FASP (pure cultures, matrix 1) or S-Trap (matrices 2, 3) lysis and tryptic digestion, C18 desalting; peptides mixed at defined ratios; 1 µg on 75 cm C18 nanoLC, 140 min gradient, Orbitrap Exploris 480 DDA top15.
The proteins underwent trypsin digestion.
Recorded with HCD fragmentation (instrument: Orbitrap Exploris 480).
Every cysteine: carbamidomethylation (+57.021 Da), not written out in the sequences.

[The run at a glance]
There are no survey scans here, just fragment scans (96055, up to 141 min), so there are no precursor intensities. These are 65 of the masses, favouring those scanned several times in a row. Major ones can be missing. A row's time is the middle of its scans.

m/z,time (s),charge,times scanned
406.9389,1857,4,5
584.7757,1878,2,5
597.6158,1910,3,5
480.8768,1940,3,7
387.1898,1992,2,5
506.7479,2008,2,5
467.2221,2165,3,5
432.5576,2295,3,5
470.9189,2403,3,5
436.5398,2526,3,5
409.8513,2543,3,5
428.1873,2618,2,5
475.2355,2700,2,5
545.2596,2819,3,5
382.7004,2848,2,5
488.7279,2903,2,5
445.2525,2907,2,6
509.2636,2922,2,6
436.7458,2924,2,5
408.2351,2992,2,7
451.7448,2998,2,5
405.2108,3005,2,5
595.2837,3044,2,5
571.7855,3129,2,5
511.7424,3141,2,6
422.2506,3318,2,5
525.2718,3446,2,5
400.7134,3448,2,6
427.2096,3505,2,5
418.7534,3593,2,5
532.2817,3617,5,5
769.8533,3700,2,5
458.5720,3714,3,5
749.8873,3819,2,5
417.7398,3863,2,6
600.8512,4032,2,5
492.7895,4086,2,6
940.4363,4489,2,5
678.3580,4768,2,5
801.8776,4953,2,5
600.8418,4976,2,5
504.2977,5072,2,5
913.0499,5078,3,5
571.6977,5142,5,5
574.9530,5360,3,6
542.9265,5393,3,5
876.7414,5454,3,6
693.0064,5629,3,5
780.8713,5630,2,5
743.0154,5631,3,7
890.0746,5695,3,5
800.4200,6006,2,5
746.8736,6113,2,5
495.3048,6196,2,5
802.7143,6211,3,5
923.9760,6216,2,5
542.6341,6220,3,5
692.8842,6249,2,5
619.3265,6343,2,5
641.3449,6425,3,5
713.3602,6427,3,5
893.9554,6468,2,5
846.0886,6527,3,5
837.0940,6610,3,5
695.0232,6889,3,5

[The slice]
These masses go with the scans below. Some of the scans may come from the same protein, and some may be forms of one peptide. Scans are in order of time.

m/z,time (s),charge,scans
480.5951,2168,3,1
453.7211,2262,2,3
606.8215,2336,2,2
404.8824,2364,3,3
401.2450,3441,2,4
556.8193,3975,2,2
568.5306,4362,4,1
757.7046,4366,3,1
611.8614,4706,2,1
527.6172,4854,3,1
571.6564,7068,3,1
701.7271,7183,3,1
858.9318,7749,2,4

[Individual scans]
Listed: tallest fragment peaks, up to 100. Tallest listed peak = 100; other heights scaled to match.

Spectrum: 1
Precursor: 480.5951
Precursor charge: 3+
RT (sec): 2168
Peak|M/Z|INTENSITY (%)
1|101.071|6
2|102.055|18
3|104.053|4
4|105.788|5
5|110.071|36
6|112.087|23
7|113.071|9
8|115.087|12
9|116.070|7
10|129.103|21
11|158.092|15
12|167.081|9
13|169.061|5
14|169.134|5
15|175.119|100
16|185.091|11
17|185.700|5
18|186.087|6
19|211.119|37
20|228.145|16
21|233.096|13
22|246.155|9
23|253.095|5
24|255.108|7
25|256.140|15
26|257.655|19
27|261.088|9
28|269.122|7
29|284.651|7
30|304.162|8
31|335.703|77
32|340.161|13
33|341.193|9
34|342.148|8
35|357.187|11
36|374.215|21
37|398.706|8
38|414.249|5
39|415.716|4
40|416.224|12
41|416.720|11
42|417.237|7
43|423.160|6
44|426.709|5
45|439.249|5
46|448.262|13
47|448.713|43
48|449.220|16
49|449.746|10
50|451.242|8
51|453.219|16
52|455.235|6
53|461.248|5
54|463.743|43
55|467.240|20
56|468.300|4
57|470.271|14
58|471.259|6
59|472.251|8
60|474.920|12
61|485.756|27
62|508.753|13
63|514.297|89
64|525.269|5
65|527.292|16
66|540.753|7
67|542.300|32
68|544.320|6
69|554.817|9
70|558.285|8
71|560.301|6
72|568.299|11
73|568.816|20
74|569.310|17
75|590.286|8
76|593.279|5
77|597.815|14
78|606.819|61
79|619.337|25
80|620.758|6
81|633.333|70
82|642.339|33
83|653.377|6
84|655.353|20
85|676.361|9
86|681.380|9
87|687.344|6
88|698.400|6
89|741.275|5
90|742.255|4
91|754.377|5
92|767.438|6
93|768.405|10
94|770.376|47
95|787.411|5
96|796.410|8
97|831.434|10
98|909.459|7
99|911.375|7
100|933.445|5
Assignments: 175.12 y1, 304.16 y2, 514.30 y4, 257.66 y4++, 335.70 y5++, 485.76 y8++, 542.30 y9++, 606.82 y10++, 228.15 b2, 357.19 b3, 470.27 b4, 527.29 b5, 655.35 b6, 770.38 b7, 463.74 b8++, 568.82 b10++, 633.33 b11++, 158.09 y1-NH3, 653.38 y5-NH3, 768.41 y6-NH3, 597.82 y10-H2O++, 676.36 y11-NH3++, 211.12 b2-NH3, 340.16 b3-NH3, 909.46 b8-NH3, 560.30 b10-NH3++, 474.92 p-NH3+++, 186.09 int GQ, 101.07 immonium Q, 102.06 immonium E, 112.09 immonium R-NH3
Top candidate: ARELGQDRPIER [0.99]
Source protein: Acetolactate synthase small subunit (ilvH, Q1ME95, Rhizobium johnstonii)

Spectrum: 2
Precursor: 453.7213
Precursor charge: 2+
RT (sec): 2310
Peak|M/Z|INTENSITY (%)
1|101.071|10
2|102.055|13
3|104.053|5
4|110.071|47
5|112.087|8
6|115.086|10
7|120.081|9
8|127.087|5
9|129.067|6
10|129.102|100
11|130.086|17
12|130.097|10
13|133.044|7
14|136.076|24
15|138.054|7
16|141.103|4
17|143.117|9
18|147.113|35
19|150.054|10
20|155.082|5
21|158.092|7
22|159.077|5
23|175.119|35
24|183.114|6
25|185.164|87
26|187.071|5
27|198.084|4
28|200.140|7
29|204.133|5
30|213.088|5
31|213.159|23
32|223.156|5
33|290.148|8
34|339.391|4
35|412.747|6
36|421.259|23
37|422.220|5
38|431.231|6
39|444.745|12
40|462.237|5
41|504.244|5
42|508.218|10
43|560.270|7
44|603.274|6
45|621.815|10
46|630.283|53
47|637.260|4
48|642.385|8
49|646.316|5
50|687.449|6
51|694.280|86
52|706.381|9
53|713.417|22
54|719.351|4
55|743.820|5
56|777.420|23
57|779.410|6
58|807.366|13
Assignments: 175.12 y1, 508.22 y4, 637.26 y5, 694.28 y6, 807.37 y7, 213.16 b2, 158.09 y1-NH3, 630.28 y6-CH4SO, 185.16 a2, 102.06 immonium E, 104.05 immonium M, 112.09 immonium R-NH3
Top candidate: VIGEGEM[Oxidation]R [0.45]; or VLGEGEM[Oxidation]R [0.45]
Source protein: Acetolactate synthase small subunit (ilvH, Q1ME95, Rhizobium johnstonii)

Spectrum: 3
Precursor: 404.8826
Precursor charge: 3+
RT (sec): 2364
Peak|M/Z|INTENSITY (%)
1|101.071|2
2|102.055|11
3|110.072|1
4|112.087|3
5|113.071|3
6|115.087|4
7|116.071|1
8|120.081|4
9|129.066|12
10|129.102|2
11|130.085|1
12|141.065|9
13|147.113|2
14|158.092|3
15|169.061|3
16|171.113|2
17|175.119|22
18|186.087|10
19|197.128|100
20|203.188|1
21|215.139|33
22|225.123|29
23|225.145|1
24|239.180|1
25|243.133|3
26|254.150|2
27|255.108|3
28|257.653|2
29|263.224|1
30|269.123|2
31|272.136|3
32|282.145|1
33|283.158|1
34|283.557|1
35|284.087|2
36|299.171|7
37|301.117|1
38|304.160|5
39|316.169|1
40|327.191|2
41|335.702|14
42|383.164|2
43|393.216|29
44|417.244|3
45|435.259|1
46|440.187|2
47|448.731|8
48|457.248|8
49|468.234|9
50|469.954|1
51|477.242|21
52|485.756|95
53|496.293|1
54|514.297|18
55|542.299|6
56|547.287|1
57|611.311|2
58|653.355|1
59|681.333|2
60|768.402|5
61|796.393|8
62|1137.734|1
Compared with scan 1, the neutral mass is about 227.14 Da lighter. Recurring here: scan 1's y1, y2, y4, y4++, y5++, y8++ and y9++. Shifted by that mass: scan 1's b4 to 243.13 (b2 here).
Assignments: 175.12 y1, 304.16 y2, 417.24 y3, 514.30 y4, 257.65 y4++, 335.70 y5++, 393.22 y6++, 457.25 y7++, 485.76 y8++, 542.30 y9++, 243.13 b2, 796.39 b7, 158.09 y1-NH3, 327.19 y5-NH3++, 768.40 y6-NH3, 448.73 y7-NH3++, 477.24 y8-NH3++, 225.12 b2-H2O, 282.15 b3-H2O, 681.33 b6-H2O, 102.06 a1, 215.14 a2, 171.11 int LG, 186.09 int GQ, 272.14 int DR, 299.17 int LGQ, 101.07 immonium Q, 112.09 immonium R-NH3
Top candidate: ELGQDRPIER [0.99]
Source protein: Acetolactate synthase small subunit (ilvH, Q1ME95, Rhizobium johnstonii)

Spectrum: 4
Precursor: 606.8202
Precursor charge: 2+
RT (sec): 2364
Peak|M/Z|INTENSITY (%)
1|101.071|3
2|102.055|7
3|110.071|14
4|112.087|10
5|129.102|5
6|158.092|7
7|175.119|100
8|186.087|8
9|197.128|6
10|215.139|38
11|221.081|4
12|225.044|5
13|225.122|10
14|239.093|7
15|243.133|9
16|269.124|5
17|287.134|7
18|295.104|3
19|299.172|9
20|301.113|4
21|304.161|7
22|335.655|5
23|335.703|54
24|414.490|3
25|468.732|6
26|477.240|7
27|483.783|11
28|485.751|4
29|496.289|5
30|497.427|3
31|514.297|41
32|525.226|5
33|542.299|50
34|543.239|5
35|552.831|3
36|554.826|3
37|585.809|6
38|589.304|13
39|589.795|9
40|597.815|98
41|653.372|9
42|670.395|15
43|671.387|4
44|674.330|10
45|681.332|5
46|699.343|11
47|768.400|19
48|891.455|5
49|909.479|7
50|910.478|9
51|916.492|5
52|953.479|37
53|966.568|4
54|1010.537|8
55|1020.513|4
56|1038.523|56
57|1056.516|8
The same neutral mass as scan 3, in a different charge state and at about the same time. The peaks in common include scan 3's b2, y1, y2, y4, y5++, y8++ and y9++.
Assignments: 175.12 y1, 304.16 y2, 514.30 y4, 670.40 y5, 335.70 y5++, 485.75 y8++, 542.30 y9++, 243.13 b2, 543.24 b5, 699.34 b6, 909.48 b8, 1038.52 b9, 158.09 y1-NH3, 287.13 y2-NH3, 496.29 y4-H2O, 653.37 y5-NH3, 768.40 y6-NH3, 953.48 y8-NH3, 477.24 y8-NH3++, 225.12 b2-H2O, 525.23 b5-H2O, 681.33 b6-H2O, 1020.51 b9-H2O, 102.06 a1, 215.14 a2, 597.82 p-H2O++, 186.09 int GQ, 299.17 int LGQ, 301.11 int GQD, 101.07 immonium Q, 112.09 immonium R-NH3
Top candidate: ELGQDRPIER [0.99]
Source protein: Acetolactate synthase small subunit (ilvH, Q1ME95, Rhizobium johnstonii)

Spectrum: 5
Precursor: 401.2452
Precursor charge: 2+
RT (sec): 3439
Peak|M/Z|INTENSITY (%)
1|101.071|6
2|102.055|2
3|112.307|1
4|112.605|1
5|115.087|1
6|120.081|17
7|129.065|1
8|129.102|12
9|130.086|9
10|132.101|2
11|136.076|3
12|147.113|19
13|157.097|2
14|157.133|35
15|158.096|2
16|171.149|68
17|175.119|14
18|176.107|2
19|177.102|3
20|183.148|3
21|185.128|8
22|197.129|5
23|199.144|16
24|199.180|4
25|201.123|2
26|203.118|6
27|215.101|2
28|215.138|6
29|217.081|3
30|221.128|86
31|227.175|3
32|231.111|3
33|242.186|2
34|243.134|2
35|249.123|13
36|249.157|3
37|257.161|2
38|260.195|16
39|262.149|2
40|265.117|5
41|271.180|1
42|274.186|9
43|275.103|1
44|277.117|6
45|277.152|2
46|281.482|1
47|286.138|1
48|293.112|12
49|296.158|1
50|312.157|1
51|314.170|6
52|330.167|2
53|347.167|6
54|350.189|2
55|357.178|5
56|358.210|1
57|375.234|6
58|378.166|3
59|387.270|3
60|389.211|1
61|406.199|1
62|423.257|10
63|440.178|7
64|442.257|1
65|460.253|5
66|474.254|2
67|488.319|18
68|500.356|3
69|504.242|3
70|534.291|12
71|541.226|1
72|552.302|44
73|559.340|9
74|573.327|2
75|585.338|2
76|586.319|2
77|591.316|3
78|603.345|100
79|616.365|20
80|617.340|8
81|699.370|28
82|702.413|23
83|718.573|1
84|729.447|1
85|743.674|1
Assignments: 175.12 y1, 274.19 y2, 375.23 y3, 488.32 y4, 603.35 y5, 702.41 y6, 199.14 b2, 314.17 b3, 257.16 y2-NH3, 358.21 y3-NH3, 585.34 y5-H2O, 586.32 y5-NH3, 296.16 b3-H2O, 171.15 a2, 312.16 int DLT-H2O, 330.17 int DLT
Top candidate: VVDLTVR [0.95]
Source protein: Acetolactate synthase small subunit (ilvH, Q1ME95, Rhizobium johnstonii)

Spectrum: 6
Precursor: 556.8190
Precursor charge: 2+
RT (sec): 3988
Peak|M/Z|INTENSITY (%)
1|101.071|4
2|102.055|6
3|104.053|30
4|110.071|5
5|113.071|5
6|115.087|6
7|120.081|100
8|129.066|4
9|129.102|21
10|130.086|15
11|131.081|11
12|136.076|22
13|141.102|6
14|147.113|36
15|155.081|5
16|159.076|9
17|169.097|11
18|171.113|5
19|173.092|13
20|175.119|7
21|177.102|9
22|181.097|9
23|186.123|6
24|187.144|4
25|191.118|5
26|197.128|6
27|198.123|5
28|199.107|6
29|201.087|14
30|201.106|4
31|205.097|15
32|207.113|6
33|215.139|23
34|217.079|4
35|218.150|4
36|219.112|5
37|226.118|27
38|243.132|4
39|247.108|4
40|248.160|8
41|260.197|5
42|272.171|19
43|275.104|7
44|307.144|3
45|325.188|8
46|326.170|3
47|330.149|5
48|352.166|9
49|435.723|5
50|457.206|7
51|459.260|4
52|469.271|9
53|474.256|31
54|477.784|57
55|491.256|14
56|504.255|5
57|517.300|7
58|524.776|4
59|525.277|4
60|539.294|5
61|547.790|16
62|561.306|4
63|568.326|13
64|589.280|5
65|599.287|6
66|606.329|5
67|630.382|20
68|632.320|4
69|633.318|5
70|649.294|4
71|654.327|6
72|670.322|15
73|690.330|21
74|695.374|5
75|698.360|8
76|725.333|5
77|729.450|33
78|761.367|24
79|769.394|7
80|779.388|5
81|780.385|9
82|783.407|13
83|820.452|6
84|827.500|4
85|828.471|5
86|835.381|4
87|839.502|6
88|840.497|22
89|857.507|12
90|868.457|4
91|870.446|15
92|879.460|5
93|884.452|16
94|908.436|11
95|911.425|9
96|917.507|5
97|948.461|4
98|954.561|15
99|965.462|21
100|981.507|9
Assignments: 147.11 y1, 260.20 y2, 517.30 y4, 630.38 y5, 729.45 y6, 857.51 y7, 954.56 y8, 477.78 y8++, 159.08 b2, 129.10 y1-H2O, 130.09 y1-NH3, 839.50 y7-H2O, 469.27 y8-NH3++, 131.08 a2, 325.19 int PQV, 695.37 int PQVLEQ, 101.07 immonium Q, 102.06 immonium E
Top candidate: GTPQVLEQIK [0.99]
Source protein: Acetolactate synthase small subunit (ilvH, Q1ME95, Rhizobium johnstonii)
Looks chimeric with: FGFATDPETK [z=2] - 205.10 b2, 248.16 y2, 352.17 b3, 474.26 y4, 589.28 y5, 690.33 y6, 761.37 y7, 908.44 y8, 965.46 y9

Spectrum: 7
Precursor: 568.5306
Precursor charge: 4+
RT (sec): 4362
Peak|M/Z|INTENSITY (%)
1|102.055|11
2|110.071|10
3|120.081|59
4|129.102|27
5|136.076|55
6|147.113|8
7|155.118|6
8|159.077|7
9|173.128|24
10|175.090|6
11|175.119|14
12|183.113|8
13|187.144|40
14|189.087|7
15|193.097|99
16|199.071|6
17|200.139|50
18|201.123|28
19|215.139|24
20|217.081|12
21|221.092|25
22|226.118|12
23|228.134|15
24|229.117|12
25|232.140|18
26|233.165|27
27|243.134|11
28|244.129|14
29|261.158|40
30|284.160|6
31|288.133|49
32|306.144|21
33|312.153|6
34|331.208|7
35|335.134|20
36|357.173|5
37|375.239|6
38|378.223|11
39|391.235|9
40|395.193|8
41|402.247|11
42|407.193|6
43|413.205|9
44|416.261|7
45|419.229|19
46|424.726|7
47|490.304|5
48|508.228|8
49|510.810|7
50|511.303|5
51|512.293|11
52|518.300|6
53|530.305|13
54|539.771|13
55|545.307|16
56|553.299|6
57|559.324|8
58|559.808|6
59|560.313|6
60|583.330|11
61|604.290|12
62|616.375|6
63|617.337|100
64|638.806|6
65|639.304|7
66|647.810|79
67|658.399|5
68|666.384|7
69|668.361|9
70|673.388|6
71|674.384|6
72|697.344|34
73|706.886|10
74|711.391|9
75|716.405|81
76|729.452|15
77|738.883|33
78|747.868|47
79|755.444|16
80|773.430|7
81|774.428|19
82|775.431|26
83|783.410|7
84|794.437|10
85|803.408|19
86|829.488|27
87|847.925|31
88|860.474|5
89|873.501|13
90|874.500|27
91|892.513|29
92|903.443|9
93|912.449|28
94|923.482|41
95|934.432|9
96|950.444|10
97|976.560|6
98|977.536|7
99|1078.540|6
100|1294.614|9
Assignments: 175.12 y1, 512.29 y4, 583.33 y5, 711.39 y6, 424.73 y7++, 1078.54 y9, 539.77 y9++, 604.29 y10++, 647.81 y11++, 697.34 y12++, 747.87 y13++, 847.93 y15++, 912.45 y16++, 221.09 b2, 335.13 b3, 1294.61 b12, 638.81 y11-H2O++, 903.44 y16-H2O++, 193.10 a2, 102.06 immonium E, 110.07 immonium H, 136.08 immonium Y, 639.30 y11-H2O++ isotope
Top candidate: GYNIESLTVSETEHQAHLSR [0.99]
Source protein: Acetolactate synthase small subunit (ilvH, Q1ME95, Rhizobium johnstonii)
Looks chimeric with: GTFLVSQAVGR [z=2] - 159.08 b2, 232.14 y2, 306.14 b3, 331.21 y3, 402.25 y4, 419.23 b4, 518.30 b5, 530.31 y5, 617.34 y6, 716.41 y7, 829.49 y8, 976.56 y9

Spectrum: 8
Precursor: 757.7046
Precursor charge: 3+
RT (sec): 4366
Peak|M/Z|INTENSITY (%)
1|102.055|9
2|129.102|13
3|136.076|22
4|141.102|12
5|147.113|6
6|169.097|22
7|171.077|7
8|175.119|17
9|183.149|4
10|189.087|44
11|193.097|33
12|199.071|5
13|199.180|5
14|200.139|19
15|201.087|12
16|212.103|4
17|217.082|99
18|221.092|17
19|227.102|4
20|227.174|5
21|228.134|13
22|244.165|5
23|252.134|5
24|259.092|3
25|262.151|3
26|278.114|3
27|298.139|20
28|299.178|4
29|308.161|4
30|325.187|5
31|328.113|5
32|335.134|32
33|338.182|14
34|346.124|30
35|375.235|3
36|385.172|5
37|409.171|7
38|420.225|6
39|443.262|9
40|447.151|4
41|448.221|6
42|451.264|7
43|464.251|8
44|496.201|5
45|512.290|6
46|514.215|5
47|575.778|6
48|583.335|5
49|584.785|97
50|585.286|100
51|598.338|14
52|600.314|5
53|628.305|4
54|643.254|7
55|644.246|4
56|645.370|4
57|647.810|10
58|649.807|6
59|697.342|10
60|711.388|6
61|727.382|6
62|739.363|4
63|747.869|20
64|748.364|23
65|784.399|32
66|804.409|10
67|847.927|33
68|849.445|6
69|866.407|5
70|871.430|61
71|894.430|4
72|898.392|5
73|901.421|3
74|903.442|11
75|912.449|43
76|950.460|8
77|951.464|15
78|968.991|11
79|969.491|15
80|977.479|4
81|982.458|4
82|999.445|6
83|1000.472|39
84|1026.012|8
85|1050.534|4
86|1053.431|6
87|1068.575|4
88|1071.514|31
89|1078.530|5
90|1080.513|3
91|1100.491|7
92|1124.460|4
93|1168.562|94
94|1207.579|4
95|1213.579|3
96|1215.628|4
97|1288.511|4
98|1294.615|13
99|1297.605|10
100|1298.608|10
The same neutral mass as scan 7, in a different charge state and at about the same time. The peaks in common include that scan's y5, y6, y9, y11++, y12++, y13++, y15++ and y16++.
Assignments: 175.12 y1, 262.15 y2, 375.24 y3, 512.29 y4, 583.34 y5, 711.39 y6, 1078.53 y9, 1207.58 y10, 647.81 y11++, 697.34 y12++, 747.87 y13++, 804.41 y14++, 847.93 y15++, 912.45 y16++, 968.99 y17++, 1026.01 y18++, 221.09 b2, 335.13 b3, 448.22 b4, 1294.62 b12, 739.36 y13-NH3++, 903.44 y16-H2O++, 193.10 a2, 420.23 a4, 102.06 immonium E, 136.08 immonium Y, 748.36 y13++ isotope, 969.49 y17++ isotope
Top candidate: GYNIESLTVSETEHQAHLSR [0.99]
Source protein: Acetolactate synthase small subunit (ilvH, Q1ME95, Rhizobium johnstonii)
Looks chimeric with: SEEPAESGEFLYR [z=2] - 217.08 b2, 338.18 y2, 346.12 b3, 451.26 y3, 514.22 b5, 598.34 y4, 643.25 b6, 727.38 y5, 784.40 y6, 871.43 y7, 1000.47 y8, 1071.51 y9, 1168.56 y10, 1297.61 y11

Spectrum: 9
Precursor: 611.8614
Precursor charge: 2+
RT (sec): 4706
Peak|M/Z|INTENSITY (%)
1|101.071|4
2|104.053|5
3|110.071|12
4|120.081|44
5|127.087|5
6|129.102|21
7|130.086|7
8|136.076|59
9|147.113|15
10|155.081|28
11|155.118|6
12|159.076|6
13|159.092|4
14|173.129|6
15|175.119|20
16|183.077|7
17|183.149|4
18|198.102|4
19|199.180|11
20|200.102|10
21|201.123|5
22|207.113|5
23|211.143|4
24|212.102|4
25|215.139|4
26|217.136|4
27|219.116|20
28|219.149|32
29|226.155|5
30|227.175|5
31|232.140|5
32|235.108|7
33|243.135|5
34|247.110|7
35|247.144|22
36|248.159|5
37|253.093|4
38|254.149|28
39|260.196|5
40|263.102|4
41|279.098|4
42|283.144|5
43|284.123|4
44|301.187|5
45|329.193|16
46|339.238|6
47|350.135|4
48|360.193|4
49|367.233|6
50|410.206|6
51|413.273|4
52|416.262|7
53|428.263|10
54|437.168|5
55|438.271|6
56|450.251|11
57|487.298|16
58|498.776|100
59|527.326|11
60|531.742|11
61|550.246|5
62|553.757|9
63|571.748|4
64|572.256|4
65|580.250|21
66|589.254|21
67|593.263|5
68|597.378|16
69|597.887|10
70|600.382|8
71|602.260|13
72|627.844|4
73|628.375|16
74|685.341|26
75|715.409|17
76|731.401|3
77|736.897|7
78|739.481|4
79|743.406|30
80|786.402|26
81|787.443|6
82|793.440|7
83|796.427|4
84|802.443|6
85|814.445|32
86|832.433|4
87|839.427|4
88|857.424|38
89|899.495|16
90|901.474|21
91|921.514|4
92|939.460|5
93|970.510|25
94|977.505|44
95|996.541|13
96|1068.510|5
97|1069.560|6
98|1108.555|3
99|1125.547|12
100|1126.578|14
Assignments: 175.12 y1, 731.40 y7, 802.44 y8, 899.50 y9, 450.25 y9++, 996.54 y10, 498.78 y10++, 227.18 b2, 199.18 a2
Top candidate: LLPPAAVVSAER [0.90]
Source protein: ABC transporter component (RL2341, Q1MGT7, Rhizobium johnstonii)
Looks chimeric with: VFYADTVVPGR [z=2] - 232.14 y2, 247.14 b2, 329.19 y3, 410.21 b3, 428.26 y4, 527.33 y5, 628.38 y6, 743.41 y7, 814.45 y8, 977.51 y9

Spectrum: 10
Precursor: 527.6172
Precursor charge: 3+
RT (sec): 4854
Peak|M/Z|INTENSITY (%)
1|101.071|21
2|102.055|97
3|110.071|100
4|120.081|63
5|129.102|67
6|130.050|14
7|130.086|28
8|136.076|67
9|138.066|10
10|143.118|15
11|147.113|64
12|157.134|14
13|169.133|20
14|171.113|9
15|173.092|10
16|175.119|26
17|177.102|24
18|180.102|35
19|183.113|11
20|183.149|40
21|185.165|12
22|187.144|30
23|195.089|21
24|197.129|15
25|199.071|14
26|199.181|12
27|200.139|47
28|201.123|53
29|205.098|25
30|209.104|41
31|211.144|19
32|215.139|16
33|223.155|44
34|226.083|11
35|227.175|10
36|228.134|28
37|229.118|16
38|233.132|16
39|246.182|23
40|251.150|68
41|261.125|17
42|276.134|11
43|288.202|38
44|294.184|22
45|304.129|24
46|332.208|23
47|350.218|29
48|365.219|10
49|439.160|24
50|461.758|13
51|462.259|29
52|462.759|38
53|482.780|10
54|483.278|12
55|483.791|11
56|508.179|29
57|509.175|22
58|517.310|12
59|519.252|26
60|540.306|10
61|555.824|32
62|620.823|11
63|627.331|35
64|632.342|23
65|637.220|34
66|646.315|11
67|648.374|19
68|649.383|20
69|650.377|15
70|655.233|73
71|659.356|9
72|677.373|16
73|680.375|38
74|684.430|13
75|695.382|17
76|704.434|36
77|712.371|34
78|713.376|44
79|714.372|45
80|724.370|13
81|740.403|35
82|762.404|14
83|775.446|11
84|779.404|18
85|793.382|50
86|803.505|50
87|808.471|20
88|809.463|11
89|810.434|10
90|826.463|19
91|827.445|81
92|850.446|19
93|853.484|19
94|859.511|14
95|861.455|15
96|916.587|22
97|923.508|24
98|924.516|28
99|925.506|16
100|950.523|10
Assignments: 175.12 y1, 288.20 y2, 740.40 y6, 853.48 y7, 483.79 y8++, 226.08 b2-H2O, 102.06 a1, 110.07 immonium H
Top candidate: ENNSGLLLISHDIR [0.90]
Source protein: ABC transporter component (RL2341, Q1MGT7, Rhizobium johnstonii)
Looks chimeric with: HADDSEPLSM[Oxidation]LAFK [z=3] - 147.11 y1, 209.10 b2, 365.22 y3, 439.16 b4, 655.23 b6, 712.37 y6

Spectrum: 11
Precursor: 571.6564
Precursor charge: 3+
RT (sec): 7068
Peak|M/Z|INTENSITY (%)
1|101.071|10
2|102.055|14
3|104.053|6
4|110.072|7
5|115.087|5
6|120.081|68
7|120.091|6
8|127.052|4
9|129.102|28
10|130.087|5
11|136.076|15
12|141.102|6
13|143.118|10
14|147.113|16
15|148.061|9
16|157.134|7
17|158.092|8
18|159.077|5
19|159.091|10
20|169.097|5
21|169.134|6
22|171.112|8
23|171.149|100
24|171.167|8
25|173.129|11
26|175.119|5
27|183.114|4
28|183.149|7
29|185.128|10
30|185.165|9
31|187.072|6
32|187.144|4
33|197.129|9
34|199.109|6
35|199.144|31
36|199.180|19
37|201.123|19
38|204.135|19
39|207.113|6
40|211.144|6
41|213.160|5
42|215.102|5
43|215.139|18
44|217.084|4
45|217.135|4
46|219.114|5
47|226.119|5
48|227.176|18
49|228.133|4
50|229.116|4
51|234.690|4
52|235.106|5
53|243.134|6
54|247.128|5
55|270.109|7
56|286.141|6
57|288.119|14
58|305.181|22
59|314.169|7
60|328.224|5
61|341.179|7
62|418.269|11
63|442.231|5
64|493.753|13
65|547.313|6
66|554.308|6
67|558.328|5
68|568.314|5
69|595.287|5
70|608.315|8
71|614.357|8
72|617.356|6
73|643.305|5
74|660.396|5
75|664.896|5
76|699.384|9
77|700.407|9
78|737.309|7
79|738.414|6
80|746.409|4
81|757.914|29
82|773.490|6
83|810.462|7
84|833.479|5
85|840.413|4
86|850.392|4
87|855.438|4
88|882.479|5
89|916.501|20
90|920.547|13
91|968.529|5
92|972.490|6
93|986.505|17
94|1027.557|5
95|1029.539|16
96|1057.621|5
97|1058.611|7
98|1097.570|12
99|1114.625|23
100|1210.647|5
Assignments: 147.11 y1, 204.14 y2, 305.18 y3, 418.27 y4, 547.31 y5, 660.40 y6, 773.49 y7, 920.55 y8, 1057.62 y9, 1114.63 y10, 614.36 y11++, 700.41 y13++, 757.91 y14++, 199.14 b2, 314.17 b3, 129.10 y1-H2O, 130.09 y1-NH3, 201.12 y4-NH3++, 746.41 b14-H2O++, 171.15 a2, 143.12 int IG-CO, 159.08 int TG, 171.11 int IG, 187.07 int DA, 187.14 int TI-CO, 197.13 int TI-H2O, 199.18 int IL-CO, 215.10 int VD, 215.14 int TI, 227.18 int IL, 243.13 int LE, 270.11 int DAT-H2O, 286.14 int VDA, 288.12 int DAT, 102.06 immonium E, 110.07 immonium H, 120.08 immonium F
Top candidate: VVDATIGHFILEITGK [0.99]
Source protein: Acetolactate synthase small subunit (ilvH, Q1ME95, Rhizobium johnstonii)

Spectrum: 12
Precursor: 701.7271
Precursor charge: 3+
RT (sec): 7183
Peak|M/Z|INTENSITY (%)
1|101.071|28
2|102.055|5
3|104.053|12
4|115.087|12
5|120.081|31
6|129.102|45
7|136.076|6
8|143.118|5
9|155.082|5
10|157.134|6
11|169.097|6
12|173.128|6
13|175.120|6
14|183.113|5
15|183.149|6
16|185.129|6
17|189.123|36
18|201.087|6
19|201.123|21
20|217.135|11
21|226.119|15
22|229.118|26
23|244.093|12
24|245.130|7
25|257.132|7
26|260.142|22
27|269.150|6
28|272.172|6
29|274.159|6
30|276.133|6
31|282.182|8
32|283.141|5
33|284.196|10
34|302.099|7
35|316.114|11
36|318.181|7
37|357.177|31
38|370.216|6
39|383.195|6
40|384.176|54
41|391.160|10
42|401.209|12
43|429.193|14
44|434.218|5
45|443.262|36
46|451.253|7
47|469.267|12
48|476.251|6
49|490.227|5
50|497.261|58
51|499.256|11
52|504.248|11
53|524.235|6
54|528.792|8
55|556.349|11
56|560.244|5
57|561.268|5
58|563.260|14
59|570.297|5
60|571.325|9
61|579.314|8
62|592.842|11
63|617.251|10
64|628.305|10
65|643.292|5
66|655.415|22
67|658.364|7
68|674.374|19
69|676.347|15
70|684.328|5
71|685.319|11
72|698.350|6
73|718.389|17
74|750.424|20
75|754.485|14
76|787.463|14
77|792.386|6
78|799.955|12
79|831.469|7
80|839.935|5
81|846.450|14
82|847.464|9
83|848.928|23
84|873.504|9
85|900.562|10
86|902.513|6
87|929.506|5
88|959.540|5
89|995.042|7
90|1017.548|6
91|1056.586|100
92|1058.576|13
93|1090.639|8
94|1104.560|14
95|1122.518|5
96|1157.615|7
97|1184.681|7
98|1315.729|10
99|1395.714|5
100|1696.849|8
Assignments: 175.12 y1, 434.22 y3, 563.26 y4, 676.35 y5, 846.45 y7, 959.54 y8, 1056.59 y9, 528.79 y9++, 1184.68 y10, 592.84 y10++, 1315.73 y11, 658.36 y11++, 750.42 y13++, 799.96 y14++, 873.50 y15++, 995.04 y17++, 229.12 b2, 357.18 b3, 504.25 b4, 201.12 a2, 476.25 a4, 284.20 int VAI, 318.18 int FVA, 391.16 int DQF, 490.23 int DQFV, 101.07 immonium Q, 102.06 immonium E, 104.05 immonium M, 120.08 immonium F
Top candidate: IDQFVAIMKPLGLIEVCR picked at isotope +1 [0.99]
Source protein: Acetolactate synthase small subunit (ilvH, Q1ME95, Rhizobium johnstonii)

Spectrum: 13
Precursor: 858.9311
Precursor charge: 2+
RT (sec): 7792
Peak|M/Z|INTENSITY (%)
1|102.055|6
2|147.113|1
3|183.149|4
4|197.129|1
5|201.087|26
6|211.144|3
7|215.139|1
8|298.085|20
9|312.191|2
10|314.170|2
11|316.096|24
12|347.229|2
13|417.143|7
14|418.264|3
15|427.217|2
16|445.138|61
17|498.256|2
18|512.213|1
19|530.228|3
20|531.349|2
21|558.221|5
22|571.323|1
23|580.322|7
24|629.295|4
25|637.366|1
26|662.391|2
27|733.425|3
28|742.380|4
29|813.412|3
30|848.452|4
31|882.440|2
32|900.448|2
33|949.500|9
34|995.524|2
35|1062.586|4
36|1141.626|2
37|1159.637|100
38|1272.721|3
Assignments: no ion series assigned
Top candidate: no confident match

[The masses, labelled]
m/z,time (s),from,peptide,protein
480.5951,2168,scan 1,ARELGQDRPIER,ilvH
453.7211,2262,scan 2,VIGEGEM[Oxidation]R (I or L uncertain),ilvH
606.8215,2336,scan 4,ELGQDRPIER,ilvH
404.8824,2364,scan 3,ELGQDRPIER,ilvH
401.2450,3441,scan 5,VVDLTVR,ilvH
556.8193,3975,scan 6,GTPQVLEQIK,ilvH
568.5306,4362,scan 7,GYNIESLTVSETEHQAHLSR,ilvH
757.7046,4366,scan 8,GYNIESLTVSETEHQAHLSR,ilvH
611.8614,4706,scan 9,LLPPAAVVSAER,ABC transporter component (Q1MGT7)
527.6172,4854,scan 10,ENNSGLLLISHDIR,ABC transporter component (Q1MGT7)
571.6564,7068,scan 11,VVDATIGHFILEITGK,ilvH
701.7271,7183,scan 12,IDQFVAIMKPLGLIEVCR picked at isotope +1,ilvH
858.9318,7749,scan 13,unassigned,-

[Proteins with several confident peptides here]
- Scans 1, 2, 3, 4, 5, 6, 7, 8, 11 and 12: 8 peptides of Acetolactate synthase small subunit (ilvH, Q1ME95, Rhizobium johnstonii). These scans cover residues 48-67, 74-83, 95-113, 120-127, 141-156 and 160-177 of its 190 residues.
- Scans 9 and 10: 2 peptides of ABC transporter component (RL2341, Q1MGT7, Rhizobium johnstonii). These scans cover residues 69-80 and 215-228 of its 291 residues.